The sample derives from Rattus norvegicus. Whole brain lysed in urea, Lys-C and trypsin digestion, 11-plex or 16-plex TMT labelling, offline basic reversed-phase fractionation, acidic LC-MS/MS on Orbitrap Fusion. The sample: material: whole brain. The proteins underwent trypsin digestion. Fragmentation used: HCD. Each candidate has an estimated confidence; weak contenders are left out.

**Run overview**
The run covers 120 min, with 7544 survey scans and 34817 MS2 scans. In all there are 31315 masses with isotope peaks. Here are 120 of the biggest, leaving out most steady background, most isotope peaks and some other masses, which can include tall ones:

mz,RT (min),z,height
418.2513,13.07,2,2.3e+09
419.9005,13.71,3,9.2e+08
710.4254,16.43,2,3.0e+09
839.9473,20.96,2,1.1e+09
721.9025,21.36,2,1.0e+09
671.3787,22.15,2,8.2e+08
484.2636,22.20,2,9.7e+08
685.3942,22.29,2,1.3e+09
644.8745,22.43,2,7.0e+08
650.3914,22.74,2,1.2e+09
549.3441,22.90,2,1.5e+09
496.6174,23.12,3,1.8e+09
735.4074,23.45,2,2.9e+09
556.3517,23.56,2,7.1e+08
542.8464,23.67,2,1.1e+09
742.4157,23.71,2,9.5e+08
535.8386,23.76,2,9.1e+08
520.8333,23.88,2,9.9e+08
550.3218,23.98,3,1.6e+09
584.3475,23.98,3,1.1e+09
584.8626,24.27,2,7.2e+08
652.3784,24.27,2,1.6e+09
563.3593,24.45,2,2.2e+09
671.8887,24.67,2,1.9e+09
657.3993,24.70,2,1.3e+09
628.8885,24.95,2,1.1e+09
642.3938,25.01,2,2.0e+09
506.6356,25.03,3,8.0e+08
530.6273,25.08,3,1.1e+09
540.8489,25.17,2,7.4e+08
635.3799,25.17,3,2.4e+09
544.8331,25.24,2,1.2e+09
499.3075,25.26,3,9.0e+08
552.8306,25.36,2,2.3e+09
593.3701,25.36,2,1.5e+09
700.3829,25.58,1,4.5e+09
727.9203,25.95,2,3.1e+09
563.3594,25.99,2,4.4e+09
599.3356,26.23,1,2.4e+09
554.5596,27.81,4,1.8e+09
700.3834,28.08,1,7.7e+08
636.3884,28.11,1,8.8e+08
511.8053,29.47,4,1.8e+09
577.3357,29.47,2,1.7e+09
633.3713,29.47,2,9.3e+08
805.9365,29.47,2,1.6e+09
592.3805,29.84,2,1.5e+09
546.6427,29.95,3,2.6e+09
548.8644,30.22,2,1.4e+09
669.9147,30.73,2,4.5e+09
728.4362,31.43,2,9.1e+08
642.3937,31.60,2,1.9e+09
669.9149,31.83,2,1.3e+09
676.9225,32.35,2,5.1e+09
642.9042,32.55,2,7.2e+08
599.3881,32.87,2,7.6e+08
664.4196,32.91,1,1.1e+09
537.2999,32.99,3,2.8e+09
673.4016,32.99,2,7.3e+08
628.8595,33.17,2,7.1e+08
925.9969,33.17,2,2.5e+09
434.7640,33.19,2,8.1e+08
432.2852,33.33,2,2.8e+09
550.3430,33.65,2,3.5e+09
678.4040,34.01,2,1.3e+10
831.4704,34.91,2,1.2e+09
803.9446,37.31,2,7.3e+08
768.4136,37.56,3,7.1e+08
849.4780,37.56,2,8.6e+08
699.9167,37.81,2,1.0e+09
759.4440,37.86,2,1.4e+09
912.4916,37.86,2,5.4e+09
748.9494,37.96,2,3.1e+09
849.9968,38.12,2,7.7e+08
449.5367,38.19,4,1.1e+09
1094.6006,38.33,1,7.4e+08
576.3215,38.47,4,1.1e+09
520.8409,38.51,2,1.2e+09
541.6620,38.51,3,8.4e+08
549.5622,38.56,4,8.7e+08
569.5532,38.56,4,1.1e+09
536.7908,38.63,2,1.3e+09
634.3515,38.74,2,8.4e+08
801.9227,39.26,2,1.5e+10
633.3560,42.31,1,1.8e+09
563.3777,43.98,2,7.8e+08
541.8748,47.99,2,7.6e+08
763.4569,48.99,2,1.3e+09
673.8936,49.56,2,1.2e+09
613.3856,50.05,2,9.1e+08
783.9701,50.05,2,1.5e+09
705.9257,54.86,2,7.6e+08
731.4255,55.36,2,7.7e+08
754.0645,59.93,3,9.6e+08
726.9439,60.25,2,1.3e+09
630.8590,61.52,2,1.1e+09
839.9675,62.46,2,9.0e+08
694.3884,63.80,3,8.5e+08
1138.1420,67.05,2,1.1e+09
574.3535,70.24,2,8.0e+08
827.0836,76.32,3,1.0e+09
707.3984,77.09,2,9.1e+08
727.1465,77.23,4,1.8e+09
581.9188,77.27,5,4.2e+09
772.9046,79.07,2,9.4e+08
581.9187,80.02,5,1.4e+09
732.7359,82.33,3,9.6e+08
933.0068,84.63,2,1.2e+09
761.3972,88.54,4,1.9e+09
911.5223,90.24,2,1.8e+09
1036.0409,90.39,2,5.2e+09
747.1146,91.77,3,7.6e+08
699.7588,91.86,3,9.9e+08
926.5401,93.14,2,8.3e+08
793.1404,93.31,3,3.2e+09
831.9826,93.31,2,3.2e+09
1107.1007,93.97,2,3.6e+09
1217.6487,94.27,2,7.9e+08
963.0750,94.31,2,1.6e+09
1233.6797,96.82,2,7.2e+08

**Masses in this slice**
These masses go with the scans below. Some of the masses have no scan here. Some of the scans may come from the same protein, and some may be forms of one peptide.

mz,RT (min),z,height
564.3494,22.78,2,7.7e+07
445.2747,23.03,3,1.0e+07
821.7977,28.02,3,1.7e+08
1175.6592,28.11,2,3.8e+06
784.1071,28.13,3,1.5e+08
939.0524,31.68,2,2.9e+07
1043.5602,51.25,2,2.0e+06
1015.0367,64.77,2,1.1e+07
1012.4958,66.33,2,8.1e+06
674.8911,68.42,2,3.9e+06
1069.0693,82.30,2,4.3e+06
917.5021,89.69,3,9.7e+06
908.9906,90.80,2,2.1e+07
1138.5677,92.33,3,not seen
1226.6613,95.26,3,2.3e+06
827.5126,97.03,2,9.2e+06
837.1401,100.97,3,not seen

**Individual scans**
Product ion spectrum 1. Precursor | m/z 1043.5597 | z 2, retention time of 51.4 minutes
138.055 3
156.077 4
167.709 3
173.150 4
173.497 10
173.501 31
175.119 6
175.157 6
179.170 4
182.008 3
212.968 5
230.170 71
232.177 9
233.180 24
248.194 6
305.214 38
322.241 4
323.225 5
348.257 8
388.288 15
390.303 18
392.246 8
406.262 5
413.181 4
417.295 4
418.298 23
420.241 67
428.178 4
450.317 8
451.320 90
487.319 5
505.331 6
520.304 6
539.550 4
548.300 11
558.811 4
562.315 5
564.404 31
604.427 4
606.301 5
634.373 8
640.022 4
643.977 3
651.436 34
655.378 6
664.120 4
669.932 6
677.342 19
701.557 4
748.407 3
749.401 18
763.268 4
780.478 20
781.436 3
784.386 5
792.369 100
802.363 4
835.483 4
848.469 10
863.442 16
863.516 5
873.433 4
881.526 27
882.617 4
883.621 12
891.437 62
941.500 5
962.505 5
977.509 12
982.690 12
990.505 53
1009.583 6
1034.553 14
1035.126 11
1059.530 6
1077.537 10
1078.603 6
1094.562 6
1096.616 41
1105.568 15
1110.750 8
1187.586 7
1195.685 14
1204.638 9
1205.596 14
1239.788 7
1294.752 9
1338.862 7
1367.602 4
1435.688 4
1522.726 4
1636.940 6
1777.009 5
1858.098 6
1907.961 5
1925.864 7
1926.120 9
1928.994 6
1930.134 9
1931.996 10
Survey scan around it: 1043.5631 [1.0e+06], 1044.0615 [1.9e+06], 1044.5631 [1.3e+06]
Possible identities:
  [TMTpro]-DQEDVVSQTESLK[TMTpro]	0.99
Source protein: Spen family transcriptional repressor (Spen, F1M816)
Peak annotations: 451.320: y1, 564.404: y2, 651.436: y3, 780.478: y4, 881.526: y5, 1009.583: y6, 1096.616: y7, 1195.685: y8, 1294.752: y9, 420.241: b1, 548.300: b2, 677.342: b3, 792.369: b4, 891.437: b5, 990.505: b6, 1077.537: b7, 1205.596: b8, 1435.688: b10, 1522.726: b11, 863.516: y5-H2O, 1078.603: y7-H2O, 873.433: b5-H2O, 1059.530: b7-H2O, 1187.586: b8-H2O, 392.246: a1, 520.304: a2, 863.442: a5, 962.505: a6, 1034.553: precursor-H2O^2+, 305.214: whole tag
Likely co-fragmented peptide: [TMTpro]-LSEDVEQVK[TMTpro]K[TMTpro] (2+, m/z 1044.13): 505.331: b2, 634.373: b3, 749.401: b4, 848.469: b5, 883.621: y2, 977.509: b6, 982.690: y3, 1105.568: b7, 1110.750: y4, 1204.638: b8, 1239.788: y5, 1338.862: y6, 1636.940: b9

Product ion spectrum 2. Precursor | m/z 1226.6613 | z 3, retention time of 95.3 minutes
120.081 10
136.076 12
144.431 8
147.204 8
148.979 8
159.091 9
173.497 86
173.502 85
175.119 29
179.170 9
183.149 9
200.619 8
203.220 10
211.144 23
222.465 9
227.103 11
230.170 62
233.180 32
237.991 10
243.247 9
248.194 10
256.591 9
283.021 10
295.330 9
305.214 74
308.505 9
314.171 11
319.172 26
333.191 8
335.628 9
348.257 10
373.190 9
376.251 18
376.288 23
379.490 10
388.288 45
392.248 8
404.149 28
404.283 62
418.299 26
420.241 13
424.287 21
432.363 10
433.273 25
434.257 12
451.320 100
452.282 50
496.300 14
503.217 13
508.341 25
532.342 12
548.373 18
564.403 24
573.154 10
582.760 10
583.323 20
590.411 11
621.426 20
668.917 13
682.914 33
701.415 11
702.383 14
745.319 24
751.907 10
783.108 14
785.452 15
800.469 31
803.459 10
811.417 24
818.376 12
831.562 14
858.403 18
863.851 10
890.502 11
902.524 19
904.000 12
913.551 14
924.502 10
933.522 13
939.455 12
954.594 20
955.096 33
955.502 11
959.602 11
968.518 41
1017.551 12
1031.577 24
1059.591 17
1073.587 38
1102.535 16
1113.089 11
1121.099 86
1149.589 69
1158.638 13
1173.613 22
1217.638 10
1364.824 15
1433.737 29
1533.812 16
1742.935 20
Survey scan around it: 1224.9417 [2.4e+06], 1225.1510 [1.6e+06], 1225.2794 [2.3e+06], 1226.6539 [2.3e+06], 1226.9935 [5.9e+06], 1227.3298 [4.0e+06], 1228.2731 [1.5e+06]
Possible identities:
  [TMTpro]-VSFFFK[TMTpro]PSEEEPLVANVPLTYQVEGSR	0.90
Source protein: Phosphatidylinositol-3,4,5-trisphosphate-dependent Rac exchange factor 2 (Prex2, A0ABK0L6V7)
Peak annotations: 175.119: y1, 319.172: y3, 939.455: y8, 1149.589: y10, 1433.737: y13, 1742.935: y16, 404.283: b1, 785.452: b4, 1364.824: b6, 682.914: b6^2+, 904.000: b10^2+, 968.518: b11^2+, 1073.587: b13^2+, 1158.638: b15^2+, 376.288: a1, 702.383: PLTYQV internal, 120.081: imm. F, 136.076: imm. Y, 305.214: whole tag

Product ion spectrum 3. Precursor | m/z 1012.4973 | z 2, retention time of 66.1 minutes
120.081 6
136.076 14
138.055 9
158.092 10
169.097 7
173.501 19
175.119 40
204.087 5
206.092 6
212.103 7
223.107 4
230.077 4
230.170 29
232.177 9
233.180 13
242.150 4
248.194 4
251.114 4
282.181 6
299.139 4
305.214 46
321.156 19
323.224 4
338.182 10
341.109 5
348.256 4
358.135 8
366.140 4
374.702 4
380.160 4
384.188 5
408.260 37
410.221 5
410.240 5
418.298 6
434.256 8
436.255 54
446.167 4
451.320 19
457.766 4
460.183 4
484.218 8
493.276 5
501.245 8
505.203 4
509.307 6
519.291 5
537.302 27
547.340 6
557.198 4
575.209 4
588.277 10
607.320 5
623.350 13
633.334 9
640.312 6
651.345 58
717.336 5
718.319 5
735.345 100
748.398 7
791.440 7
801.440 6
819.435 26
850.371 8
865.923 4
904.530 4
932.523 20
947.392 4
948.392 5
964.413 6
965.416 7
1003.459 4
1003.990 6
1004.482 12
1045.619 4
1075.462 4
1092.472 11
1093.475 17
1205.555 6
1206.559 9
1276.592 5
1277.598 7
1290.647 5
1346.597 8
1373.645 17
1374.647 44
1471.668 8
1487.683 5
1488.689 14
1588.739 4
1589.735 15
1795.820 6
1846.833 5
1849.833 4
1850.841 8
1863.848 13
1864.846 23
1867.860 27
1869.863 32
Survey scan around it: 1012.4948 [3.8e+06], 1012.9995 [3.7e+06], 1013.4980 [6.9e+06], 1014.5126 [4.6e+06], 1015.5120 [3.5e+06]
Possible identities:
  [TMTpro]-MTNPAIQNDFSYYR	0.99
Source protein: Fam49b protein (Cyrib, B2GUZ9)
Peak annotations: 175.119: y1, 338.182: y2, 501.245: y3, 588.277: y4, 735.345: y5, 850.371: y6, 964.413: y7, 1092.472: y8, 1205.555: y9, 1276.592: y10, 1373.645: y11, 1487.683: y12, 1588.739: y13, 436.255: b1, 537.302: b2, 651.345: b3, 748.398: b4, 819.435: b5, 932.523: b6, 158.092: y1-NH3, 321.156: y2-NH3, 484.218: y3-NH3, 717.336: y5-H2O, 718.319: y5-NH3, 947.392: y7-NH3, 519.291: b2-H2O, 633.334: b3-H2O, 408.260: a1, 509.307: a2, 623.350: a3, 791.440: a5, 1003.990: precursor-NH3^2+, 169.097: PA internal, 212.103: NP internal, 230.077: ND internal, 242.150: IQ internal, 282.181: PAI internal, 358.135: QND internal, 384.188: TNPA internal, 410.240: PAIQ internal, 505.203: QNDF internal, 120.081: imm. F, 136.076: imm. Y, 305.214: whole tag, 1004.482: precursor-NH3^2+ isotope, 1277.598: y10 isotope

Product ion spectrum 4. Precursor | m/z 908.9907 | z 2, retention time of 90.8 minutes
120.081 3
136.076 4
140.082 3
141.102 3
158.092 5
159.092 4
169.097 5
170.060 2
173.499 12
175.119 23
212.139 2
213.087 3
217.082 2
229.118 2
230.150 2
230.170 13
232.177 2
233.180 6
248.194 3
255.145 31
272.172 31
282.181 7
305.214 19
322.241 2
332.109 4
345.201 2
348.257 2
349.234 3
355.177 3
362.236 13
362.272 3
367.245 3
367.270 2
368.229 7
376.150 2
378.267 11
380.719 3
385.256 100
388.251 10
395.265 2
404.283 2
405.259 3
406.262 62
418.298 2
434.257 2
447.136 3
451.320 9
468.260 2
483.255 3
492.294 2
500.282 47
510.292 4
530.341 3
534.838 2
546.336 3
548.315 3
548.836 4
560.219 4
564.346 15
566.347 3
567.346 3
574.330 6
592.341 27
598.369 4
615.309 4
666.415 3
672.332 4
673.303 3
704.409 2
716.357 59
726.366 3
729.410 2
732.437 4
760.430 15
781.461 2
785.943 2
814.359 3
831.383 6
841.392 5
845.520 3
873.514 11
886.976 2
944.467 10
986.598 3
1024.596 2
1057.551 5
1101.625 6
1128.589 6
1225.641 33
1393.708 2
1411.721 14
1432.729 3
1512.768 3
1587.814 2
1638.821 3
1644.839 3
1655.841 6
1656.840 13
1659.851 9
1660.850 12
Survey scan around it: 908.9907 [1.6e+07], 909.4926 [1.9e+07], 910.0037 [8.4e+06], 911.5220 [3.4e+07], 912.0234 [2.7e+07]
Possible identities:
  [TMTpro]-TWPAIIDTDDLPR	0.99
Source protein: Disco-interacting protein 2 homolog B (Dip2b, A0ABK0M0J6)
Peak annotations: 175.119: y1, 272.172: y2, 385.256: y3, 500.282: y4, 615.309: y5, 716.357: y6, 831.383: y7, 944.467: y8, 1057.551: y9, 1128.589: y10, 1225.641: y11, 1411.721: y12, 406.262: b1, 592.341: b2, 760.430: b4, 873.514: b5, 986.598: b6, 1101.625: b7, 1432.729: b10, 158.092: y1-NH3, 255.145: y2-NH3, 367.245: y3-H2O, 368.229: y3-NH3, 483.255: y4-NH3, 814.359: y7-NH3, 1393.708: y12-H2O, 574.330: b2-H2O, 378.267: a1, 564.346: a2, 732.437: a4, 845.520: a5, 141.102: PA-CO internal, 169.097: PA internal, 217.082: DT internal, 229.118: ID internal, 282.181: PAI internal, 332.109: DTD internal, 355.177: WPA internal, 395.265: PAII internal, 447.136: DTDD internal, 468.260: WPAI internal, 510.292: PAIID internal, 159.092: imm. W, 305.214: whole tag

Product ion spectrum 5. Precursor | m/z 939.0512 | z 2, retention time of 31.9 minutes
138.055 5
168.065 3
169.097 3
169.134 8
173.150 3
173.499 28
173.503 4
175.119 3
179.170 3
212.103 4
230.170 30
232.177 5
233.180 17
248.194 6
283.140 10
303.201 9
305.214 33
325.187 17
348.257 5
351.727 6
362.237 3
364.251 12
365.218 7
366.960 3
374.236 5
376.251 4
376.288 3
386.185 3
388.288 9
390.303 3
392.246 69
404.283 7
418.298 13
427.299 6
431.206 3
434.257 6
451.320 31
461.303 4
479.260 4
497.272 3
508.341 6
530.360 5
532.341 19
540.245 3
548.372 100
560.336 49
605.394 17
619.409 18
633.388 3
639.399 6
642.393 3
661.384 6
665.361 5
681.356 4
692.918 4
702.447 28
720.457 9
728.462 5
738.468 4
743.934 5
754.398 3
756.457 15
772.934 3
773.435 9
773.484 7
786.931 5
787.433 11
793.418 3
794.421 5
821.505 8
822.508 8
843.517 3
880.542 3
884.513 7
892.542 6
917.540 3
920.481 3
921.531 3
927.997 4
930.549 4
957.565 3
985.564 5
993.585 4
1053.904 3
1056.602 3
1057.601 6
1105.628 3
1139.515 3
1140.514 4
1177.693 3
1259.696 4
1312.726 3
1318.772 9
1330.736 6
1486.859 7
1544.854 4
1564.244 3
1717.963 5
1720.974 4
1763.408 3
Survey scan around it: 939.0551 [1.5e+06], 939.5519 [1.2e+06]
Possible identities:
  [TMTpro]-SPAPVQTATTAPK[TMTpro]	0.99
Source protein: Eukaryotic translation initiation factor 4 gamma, 3 (Eif4g3, A0A8I6A378)
Peak annotations: 451.320: y1, 548.372: y2, 619.409: y3, 720.457: y4, 821.505: y5, 892.542: y6, 993.585: y7, 392.246: b1, 560.336: b3, 756.457: b5, 884.513: b6, 985.564: b7, 1056.602: b8, 530.360: y2-H2O, 702.447: y4-H2O, 364.251: a1, 461.303: a2, 532.341: a3, 728.462: a5, 957.565: a7, 169.097: PA internal, 325.187: PVQ internal, 365.218: PAPV internal, 497.272: PVQTA internal, 305.214: whole tag, 822.508: y5 isotope

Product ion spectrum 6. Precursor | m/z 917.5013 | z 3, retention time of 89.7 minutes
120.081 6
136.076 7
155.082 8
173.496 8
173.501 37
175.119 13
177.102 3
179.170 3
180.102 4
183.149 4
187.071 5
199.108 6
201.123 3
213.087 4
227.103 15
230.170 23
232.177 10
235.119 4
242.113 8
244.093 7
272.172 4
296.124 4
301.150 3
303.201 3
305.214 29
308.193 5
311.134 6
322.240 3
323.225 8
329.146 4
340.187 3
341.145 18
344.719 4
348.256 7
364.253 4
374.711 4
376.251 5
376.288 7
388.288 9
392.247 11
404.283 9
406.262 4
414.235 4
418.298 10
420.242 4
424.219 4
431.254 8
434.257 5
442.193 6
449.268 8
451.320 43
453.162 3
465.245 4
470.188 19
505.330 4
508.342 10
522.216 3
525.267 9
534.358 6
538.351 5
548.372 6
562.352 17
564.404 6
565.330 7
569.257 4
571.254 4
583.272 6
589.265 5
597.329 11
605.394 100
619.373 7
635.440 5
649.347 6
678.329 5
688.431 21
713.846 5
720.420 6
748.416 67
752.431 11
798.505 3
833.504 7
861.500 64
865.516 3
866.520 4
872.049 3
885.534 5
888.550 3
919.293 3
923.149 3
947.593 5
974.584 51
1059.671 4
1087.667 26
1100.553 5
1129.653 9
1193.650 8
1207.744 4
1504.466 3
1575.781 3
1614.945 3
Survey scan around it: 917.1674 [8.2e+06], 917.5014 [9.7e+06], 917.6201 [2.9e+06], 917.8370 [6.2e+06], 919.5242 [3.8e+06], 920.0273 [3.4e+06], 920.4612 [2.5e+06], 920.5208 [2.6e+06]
Possible identities:
  [TMTpro]-ADGTVIILTHGNVNEFC[Carbamidomethyl]PGK[TMTpro]	0.90
Source protein: 5-cytosine rRNA methyltransferase NSUN4 (Nsun4, D4A099)
Peak annotations: 451.320: y1, 508.342: y2, 605.394: y3, 303.201: y3^2+, 376.251: b1, 649.347: b4, 748.416: b5, 861.500: b6, 974.584: b7, 1087.667: b8, 348.256: a1, 720.420: a5, 833.504: a6, 1059.671: a8, 120.081: imm. F, 305.214: whole tag
Likely co-fragmented peptide: [TMTpro]-SGLGELILPENEPGSSIM[Oxidation]PGK[TMTpro] (3+, m/z 917.17): 449.268: b2, 562.352: b3, 619.373: b4, 752.431: y4, 865.516: y5, 1193.650: y9

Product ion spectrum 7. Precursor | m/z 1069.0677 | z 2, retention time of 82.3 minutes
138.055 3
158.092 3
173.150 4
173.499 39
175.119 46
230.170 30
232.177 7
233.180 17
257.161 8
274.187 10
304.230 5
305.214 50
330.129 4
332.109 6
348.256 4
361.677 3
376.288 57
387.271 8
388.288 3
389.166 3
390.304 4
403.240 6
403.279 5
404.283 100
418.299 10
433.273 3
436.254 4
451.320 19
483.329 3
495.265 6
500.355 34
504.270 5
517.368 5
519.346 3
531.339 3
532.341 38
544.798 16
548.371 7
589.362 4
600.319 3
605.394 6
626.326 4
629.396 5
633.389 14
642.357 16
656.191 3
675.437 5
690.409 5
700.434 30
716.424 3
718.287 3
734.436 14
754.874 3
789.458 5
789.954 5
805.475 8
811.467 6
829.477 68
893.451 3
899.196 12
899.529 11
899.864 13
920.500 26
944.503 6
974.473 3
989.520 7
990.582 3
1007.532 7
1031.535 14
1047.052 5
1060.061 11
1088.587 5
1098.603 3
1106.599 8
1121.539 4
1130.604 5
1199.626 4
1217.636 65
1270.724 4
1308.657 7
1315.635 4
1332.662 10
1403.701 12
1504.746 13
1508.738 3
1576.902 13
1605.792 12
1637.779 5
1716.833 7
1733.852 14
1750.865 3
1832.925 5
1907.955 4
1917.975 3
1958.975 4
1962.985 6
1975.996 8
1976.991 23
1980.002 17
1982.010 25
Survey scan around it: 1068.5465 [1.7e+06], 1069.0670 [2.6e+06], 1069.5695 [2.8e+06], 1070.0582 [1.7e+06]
Possible identities:
  [TMTpro]-VQTTADSVSDEAELLVR	0.99
Source protein: Contactin-5 (Cntn5, P97527)
Peak annotations: 175.119: y1, 274.187: y2, 387.271: y3, 500.355: y4, 629.396: y5, 700.434: y6, 829.477: y7, 944.503: y8, 1031.535: y9, 1130.604: y10, 1217.636: y11, 1332.662: y12, 1403.701: y13, 1504.746: y14, 1605.792: y15, 1733.852: y16, 404.283: b1, 532.341: b2, 633.389: b3, 734.436: b4, 805.475: b5, 920.500: b6, 1007.532: b7, 1106.599: b8, 1308.657: b10, 1508.738: b12, 1637.779: b13, 1750.865: b14, 158.092: y1-NH3, 257.161: y2-NH3, 483.329: y4-NH3, 811.467: y7-H2O, 1199.626: y11-H2O, 600.319: y11-H2O^2+, 1315.635: y12-NH3, 1716.833: y16-NH3, 716.424: b4-H2O, 989.520: b7-H2O, 1088.587: b8-H2O, 376.288: a1, 605.394: a3, 1060.061: precursor-H2O^2+, 330.129: EAE internal, 332.109: SDE internal, 389.166: TTAD internal, 305.214: whole tag

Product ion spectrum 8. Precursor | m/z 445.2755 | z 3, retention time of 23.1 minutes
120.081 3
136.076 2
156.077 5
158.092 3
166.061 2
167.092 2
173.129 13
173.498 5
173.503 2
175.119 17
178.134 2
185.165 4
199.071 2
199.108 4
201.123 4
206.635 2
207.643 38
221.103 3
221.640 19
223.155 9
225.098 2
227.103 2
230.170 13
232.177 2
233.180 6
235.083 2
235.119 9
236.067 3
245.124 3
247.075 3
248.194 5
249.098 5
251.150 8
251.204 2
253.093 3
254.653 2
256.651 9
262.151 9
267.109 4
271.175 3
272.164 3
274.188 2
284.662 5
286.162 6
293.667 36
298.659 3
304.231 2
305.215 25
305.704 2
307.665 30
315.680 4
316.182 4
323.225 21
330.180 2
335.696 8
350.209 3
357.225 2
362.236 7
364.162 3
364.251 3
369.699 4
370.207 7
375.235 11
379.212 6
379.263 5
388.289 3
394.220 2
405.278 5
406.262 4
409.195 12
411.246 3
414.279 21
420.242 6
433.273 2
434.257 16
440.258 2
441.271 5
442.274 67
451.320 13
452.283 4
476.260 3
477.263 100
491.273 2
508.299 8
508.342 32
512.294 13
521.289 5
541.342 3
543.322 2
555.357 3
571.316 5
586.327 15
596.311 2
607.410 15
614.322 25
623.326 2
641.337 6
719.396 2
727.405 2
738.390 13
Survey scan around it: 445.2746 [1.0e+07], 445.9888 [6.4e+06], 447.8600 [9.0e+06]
Possible identities:
  [TMTpro]-GDHLVGK[TMTpro]	0.70
Source protein: Zinc finger protein 512B (Zfp512b, A0A8I6AJD9), if the peptide is right
Peak annotations: 451.320: y1, 508.342: y2, 607.410: y3, 362.236: b1, 477.263: b2, 614.322: b3, 307.665: b3^2+, 727.405: b4, 596.311: b3-H2O, 298.659: b3-H2O^2+, 586.327: a3, 305.215: whole tag

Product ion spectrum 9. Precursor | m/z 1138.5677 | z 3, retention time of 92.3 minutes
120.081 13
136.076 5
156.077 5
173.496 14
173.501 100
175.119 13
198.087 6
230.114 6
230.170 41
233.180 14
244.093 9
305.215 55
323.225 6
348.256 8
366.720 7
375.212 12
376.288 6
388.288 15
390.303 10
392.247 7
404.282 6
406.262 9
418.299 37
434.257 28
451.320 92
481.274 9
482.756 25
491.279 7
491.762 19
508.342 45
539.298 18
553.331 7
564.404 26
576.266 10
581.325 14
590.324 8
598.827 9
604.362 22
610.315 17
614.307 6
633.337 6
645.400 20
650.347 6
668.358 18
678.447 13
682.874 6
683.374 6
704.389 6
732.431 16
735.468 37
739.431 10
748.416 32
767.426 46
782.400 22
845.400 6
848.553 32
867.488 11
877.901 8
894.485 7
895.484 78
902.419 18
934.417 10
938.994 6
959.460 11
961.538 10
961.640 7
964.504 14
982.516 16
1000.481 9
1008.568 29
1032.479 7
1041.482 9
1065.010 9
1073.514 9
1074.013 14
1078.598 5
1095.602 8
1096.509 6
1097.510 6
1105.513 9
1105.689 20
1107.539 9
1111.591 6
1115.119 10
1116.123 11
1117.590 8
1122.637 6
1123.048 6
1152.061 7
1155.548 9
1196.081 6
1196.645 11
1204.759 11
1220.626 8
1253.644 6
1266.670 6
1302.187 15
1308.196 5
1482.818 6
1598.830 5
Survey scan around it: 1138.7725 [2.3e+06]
Possible identities:
  [TMTpro]-EFSVQSLTSVVNEEC[Carbamidomethyl]FYETQSHGK[TMTpro]	0.99
Source protein: TIAM Rac1 associated GEF 2 (Tiam2, D3ZMS5)
Peak annotations: 451.320: y1, 508.342: y2, 645.400: y3, 732.431: y4, 366.720: y4^2+, 961.538: y6, 481.274: y6^2+, 1253.644: y8, 845.400: y11^2+, 434.257: b1, 581.325: b2, 668.358: b3, 767.426: b4, 895.484: b5, 982.516: b6, 1095.602: b7, 1196.645: b8, 650.347: b3-H2O, 964.504: b6-H2O, 406.262: a1, 553.331: a2, 739.431: a4, 867.488: a5, 120.081: imm. F, 136.076: imm. Y, 305.215: whole tag

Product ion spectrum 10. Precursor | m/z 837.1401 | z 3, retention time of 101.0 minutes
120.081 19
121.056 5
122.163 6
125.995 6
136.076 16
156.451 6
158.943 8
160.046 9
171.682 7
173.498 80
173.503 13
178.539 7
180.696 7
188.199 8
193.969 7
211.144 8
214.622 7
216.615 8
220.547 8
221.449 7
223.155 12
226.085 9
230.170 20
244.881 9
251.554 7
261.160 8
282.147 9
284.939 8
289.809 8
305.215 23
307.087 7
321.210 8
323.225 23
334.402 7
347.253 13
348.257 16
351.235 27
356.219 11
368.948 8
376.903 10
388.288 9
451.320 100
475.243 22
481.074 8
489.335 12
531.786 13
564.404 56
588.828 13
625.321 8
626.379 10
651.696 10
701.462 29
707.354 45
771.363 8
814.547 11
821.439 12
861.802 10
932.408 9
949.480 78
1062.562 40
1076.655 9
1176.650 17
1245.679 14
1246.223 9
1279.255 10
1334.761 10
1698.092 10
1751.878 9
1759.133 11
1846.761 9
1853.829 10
Possible identities:
  [TMTpro]-TADDLEIIYDELLHIK[TMTpro]	0.99
Source protein: Rap guanine nucleotide exchange factor 4 (Rapgef4, D3KR63)
Peak annotations: 451.320: y1, 564.404: y2, 701.462: y3, 351.235: y3^2+, 814.547: y4, 1334.761: y8, 707.354: b4, 949.480: b6, 1062.562: b7, 356.219: LEI internal, 136.076: imm. Y, 305.215: whole tag

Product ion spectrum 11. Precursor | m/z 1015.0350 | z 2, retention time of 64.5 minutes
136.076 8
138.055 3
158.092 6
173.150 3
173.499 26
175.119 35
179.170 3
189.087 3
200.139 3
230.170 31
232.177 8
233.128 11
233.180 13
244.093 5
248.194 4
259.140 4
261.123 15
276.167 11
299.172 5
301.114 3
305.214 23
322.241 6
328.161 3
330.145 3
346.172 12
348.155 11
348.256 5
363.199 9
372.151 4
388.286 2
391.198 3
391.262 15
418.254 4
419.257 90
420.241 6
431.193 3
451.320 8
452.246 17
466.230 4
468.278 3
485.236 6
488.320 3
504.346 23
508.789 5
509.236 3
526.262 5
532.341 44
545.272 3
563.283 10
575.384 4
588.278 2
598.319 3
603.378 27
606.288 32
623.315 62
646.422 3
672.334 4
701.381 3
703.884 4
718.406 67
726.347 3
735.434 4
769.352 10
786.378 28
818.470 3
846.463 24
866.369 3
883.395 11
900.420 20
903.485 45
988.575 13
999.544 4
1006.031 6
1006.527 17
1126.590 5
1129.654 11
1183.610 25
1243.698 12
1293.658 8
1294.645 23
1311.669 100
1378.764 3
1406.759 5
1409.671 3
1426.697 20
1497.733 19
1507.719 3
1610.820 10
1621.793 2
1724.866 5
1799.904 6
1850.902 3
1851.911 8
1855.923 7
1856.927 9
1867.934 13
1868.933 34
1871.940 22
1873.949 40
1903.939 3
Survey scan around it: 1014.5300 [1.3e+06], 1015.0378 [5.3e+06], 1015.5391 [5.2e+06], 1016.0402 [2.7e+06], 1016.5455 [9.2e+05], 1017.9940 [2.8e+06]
Possible identities:
  [TMTpro]-NLADQGIINYPYSTR	0.99
Source protein: von Willebrand factor A domain-containing protein 8 (Vwa8, A0A0G2K3W1)
Peak annotations: 175.119: y1, 276.167: y2, 363.199: y3, 526.262: y4, 623.315: y5, 786.378: y6, 900.420: y7, 1126.590: y9, 1183.610: y10, 1311.669: y11, 1426.697: y12, 1497.733: y13, 1610.820: y14, 419.257: b1, 532.341: b2, 603.378: b3, 718.406: b4, 846.463: b5, 903.485: b6, 1129.654: b8, 1243.698: b9, 1406.759: b10, 158.092: y1-NH3, 259.140: y2-NH3, 346.172: y3-NH3, 509.236: y4-NH3, 606.288: y5-NH3, 769.352: y6-NH3, 883.395: y7-NH3, 1293.658: y11-H2O, 1294.645: y11-NH3, 1409.671: y12-NH3, 701.381: b4-NH3, 999.544: b7-NH3, 391.262: a1, 504.346: a2, 575.384: a3, 818.470: a5, 1378.764: a10, 1006.031: precursor-H2O^2+, 1006.527: precursor-NH3^2+, 189.087: ST internal, 233.128: YP-CO internal, 244.093: DQ internal, 261.123: YP internal, 299.172: QGI internal, 301.114: DQG internal, 330.145: PYS-H2O internal, 348.155: PYS internal, 372.151: ADQG internal, 391.198: INY internal, 136.076: imm. Y, 305.214: whole tag

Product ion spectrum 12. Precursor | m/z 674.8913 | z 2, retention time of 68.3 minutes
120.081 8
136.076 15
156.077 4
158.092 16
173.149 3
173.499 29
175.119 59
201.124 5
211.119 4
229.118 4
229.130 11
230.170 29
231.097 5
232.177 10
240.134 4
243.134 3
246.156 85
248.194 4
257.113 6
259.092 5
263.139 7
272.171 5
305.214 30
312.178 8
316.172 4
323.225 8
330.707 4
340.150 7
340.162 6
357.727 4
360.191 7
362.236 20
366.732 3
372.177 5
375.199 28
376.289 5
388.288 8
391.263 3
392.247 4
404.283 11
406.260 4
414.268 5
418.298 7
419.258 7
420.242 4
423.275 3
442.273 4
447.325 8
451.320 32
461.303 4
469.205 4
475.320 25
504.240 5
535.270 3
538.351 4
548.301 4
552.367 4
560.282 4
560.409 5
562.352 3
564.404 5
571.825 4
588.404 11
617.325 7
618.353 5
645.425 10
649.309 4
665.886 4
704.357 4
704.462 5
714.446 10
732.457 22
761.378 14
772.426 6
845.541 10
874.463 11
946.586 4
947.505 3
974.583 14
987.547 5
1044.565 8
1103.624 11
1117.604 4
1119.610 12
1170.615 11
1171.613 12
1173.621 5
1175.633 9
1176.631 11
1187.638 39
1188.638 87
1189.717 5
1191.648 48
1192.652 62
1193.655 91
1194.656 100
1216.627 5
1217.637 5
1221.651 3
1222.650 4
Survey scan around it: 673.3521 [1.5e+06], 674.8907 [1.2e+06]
Possible identities:
  [TMTpro]-GLLGSLEEAR	0.99
Source protein: Ciliary rootlet coiled-coil, rootletin (Crocc, A0A8I5ZN13)
Peak annotations: 175.119: y1, 246.156: y2, 375.199: y3, 504.240: y4, 617.325: y5, 704.357: y6, 761.378: y7, 874.463: y8, 987.547: y9, 362.236: b1, 475.320: b2, 588.404: b3, 645.425: b4, 732.457: b5, 845.541: b6, 974.583: b7, 1103.624: b8, 158.092: y1-NH3, 229.130: y2-NH3, 714.446: b5-H2O, 447.325: a2, 560.409: a3, 704.462: a5, 946.586: a7, 665.886: precursor-H2O^2+, 372.177: LEE internal, 305.214: whole tag

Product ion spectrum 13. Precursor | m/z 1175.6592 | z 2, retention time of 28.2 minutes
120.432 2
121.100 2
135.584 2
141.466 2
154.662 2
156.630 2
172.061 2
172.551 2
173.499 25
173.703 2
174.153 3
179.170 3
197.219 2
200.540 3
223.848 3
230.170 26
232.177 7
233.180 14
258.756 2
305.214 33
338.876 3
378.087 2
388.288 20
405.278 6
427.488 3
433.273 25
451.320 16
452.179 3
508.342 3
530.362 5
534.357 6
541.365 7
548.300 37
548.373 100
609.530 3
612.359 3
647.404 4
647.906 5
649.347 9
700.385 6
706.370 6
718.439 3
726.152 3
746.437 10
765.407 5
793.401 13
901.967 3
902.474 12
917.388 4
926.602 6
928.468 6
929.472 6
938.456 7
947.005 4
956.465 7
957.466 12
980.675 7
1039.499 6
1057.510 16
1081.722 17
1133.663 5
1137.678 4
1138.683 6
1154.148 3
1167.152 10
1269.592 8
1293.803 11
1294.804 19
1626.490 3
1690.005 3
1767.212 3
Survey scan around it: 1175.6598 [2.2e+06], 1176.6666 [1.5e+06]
Possible identities:
  [TMTpro]-QDTGSYTPDTK[TMTpro]PK[TMTpro]	0.99
Source protein: Modulator of VRAC current 1 (Mlc1, D4ABB2)
Peak annotations: 451.320: y1, 548.373: y2, 980.675: y3, 1081.722: y4, 1293.803: y6, 647.404: y6^2+, 433.273: b1, 548.300: b2, 649.347: b3, 706.370: b4, 793.401: b5, 956.465: b6, 1057.510: b7, 1269.592: b9, 901.967: b11^2+, 530.362: y2-H2O, 938.456: b6-H2O, 1039.499: b7-H2O, 405.278: a1, 765.407: a5, 928.468: a6, 1167.152: precursor-NH3^2+, 534.357: TK[TMTpro] internal, 746.437: PDTK[TMTpro] internal, 305.214: whole tag, 647.906: y6^2+ isotope, 929.472: a6 isotope

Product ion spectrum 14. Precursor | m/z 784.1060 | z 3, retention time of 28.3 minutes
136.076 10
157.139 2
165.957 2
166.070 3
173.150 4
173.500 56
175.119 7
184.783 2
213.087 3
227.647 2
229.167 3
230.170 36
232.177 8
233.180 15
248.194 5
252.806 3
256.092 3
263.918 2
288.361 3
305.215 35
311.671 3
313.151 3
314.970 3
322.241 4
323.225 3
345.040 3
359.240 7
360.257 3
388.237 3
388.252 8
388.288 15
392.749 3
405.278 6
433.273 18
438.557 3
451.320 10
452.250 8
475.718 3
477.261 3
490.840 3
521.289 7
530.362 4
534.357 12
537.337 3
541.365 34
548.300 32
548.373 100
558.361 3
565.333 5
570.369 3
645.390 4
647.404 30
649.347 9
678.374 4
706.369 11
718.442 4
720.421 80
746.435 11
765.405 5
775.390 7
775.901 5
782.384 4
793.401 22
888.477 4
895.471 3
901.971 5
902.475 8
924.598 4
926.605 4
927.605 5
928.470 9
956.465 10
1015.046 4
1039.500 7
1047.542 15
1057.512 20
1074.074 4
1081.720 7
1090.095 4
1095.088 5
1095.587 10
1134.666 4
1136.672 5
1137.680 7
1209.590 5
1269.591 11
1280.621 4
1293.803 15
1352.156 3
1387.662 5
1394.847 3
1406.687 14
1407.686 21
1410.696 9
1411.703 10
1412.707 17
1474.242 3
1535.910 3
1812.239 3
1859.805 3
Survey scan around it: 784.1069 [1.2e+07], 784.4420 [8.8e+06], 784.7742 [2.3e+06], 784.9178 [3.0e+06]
The same neutral mass as scan 13, in a different charge state and at about the same time. Recurring here: scan 13's b7, b9, b11^2+, y1, y2, y4, y6 and y6^2+.
Possible identities:
  [TMTpro]-QDTGSYTPDTK[TMTpro]PK[TMTpro]	0.99
Source protein: Modulator of VRAC current 1 (Mlc1, D4ABB2)
Peak annotations: 451.320: y1, 548.373: y2, 490.840: y3^2+, 1081.720: y4, 541.365: y4^2+, 1293.803: y6, 647.404: y6^2+, 1394.847: y7, 433.273: b1, 548.300: b2, 649.347: b3, 706.369: b4, 793.401: b5, 956.465: b6, 1057.512: b7, 1269.591: b9, 901.971: b11^2+, 530.362: y2-H2O, 775.390: b5-H2O, 1039.500: b7-H2O, 405.278: a1, 678.374: a4, 765.405: a5, 928.470: a6, 746.435: PDTK[TMTpro] internal, 136.076: imm. Y, 305.215: whole tag, 902.475: b11^2+ isotope

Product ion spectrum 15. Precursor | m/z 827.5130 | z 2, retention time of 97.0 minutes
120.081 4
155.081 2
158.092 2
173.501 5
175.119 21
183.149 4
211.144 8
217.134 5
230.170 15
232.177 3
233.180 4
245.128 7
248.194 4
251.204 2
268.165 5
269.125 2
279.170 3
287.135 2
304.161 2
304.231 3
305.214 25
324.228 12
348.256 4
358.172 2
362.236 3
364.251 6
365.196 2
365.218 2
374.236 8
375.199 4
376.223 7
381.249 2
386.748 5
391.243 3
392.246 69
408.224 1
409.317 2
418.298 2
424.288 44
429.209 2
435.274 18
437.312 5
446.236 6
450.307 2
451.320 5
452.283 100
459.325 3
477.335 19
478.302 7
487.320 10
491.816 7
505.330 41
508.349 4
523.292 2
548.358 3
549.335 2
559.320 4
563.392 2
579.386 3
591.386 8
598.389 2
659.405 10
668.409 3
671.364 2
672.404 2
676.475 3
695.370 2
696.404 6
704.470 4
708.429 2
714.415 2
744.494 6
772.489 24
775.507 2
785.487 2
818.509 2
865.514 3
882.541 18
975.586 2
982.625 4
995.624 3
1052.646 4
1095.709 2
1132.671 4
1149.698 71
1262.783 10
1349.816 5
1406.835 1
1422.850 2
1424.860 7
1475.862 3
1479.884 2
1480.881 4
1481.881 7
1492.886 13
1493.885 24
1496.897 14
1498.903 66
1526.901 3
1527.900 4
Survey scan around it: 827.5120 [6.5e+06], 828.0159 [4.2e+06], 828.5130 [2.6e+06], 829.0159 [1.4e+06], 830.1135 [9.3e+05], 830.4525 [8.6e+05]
Possible identities:
  [TMTpro]-SIPGLPLLLAAER	0.99
Source protein: Tripartite motif-containing protein 46 (Trim46, A0A0G2JXN2)
Peak annotations: 175.119: y1, 304.161: y2, 375.199: y3, 446.236: y4, 559.320: y5, 672.404: y6, 785.487: y7, 882.541: y8, 995.624: y9, 1052.646: y10, 1149.698: y11, 1262.783: y12, 392.246: b1, 505.330: b2, 659.405: b4, 772.489: b5, 982.625: b7, 1095.709: b8, 158.092: y1-NH3, 287.135: y2-NH3, 358.172: y3-NH3, 429.209: y4-NH3, 865.514: y8-NH3, 1132.671: y11-NH3, 487.320: b2-H2O, 364.251: a1, 477.335: a2, 744.494: a5, 818.509: precursor-H2O^2+, 268.165: IPG internal, 324.228: LPL internal, 365.218: PGLP internal, 381.249: IPGL internal, 437.312: LPLL internal, 478.302: PGLPL internal, 508.349: PLLLA internal, 579.386: PLLLAA internal, 591.386: PGLPLL internal, 305.214: whole tag

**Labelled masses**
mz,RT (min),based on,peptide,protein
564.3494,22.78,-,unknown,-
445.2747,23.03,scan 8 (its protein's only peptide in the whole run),[TMTpro]-GDHLVGK[TMTpro] (uncertain),"Zfp512b, if the peptide is right (rests on one peptide)"
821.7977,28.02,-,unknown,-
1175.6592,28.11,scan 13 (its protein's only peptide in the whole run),[TMTpro]-QDTGSYTPDTK[TMTpro]PK[TMTpro],Mlc1 (rests on one peptide)
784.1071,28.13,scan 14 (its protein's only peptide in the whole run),[TMTpro]-QDTGSYTPDTK[TMTpro]PK[TMTpro],Mlc1 (rests on one peptide)
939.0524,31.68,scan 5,[TMTpro]-SPAPVQTATTAPK[TMTpro],Eif4g3
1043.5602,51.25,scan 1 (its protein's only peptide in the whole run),[TMTpro]-DQEDVVSQTESLK[TMTpro],Spen (rests on one peptide)
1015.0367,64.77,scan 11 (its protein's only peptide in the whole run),[TMTpro]-NLADQGIINYPYSTR,Vwa8 (rests on one peptide)
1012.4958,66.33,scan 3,[TMTpro]-MTNPAIQNDFSYYR,Cyrib
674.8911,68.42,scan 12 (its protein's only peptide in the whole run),[TMTpro]-GLLGSLEEAR,Crocc (rests on one peptide)
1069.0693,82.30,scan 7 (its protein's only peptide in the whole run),[TMTpro]-VQTTADSVSDEAELLVR,Cntn5 (rests on one peptide)
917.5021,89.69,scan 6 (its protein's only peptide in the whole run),[TMTpro]-ADGTVIILTHGNVNEFC[Carbamidomethyl]PGK[TMTpro],Nsun4 (rests on one peptide)
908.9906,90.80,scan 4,[TMTpro]-TWPAIIDTDDLPR,Dip2b
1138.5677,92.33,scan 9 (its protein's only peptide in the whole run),[TMTpro]-EFSVQSLTSVVNEEC[Carbamidomethyl]FYETQSHGK[TMTpro],Tiam2 (rests on one peptide)
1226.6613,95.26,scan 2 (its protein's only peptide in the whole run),[TMTpro]-VSFFFK[TMTpro]PSEEEPLVANVPLTYQVEGSR,Prex2 (rests on one peptide)
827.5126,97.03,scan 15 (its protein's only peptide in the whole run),[TMTpro]-SIPGLPLLLAAER,Trim46 (rests on one peptide)
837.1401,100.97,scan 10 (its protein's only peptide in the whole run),[TMTpro]-TADDLEIIYDELLHIK[TMTpro],Rapgef4 (rests on one peptide)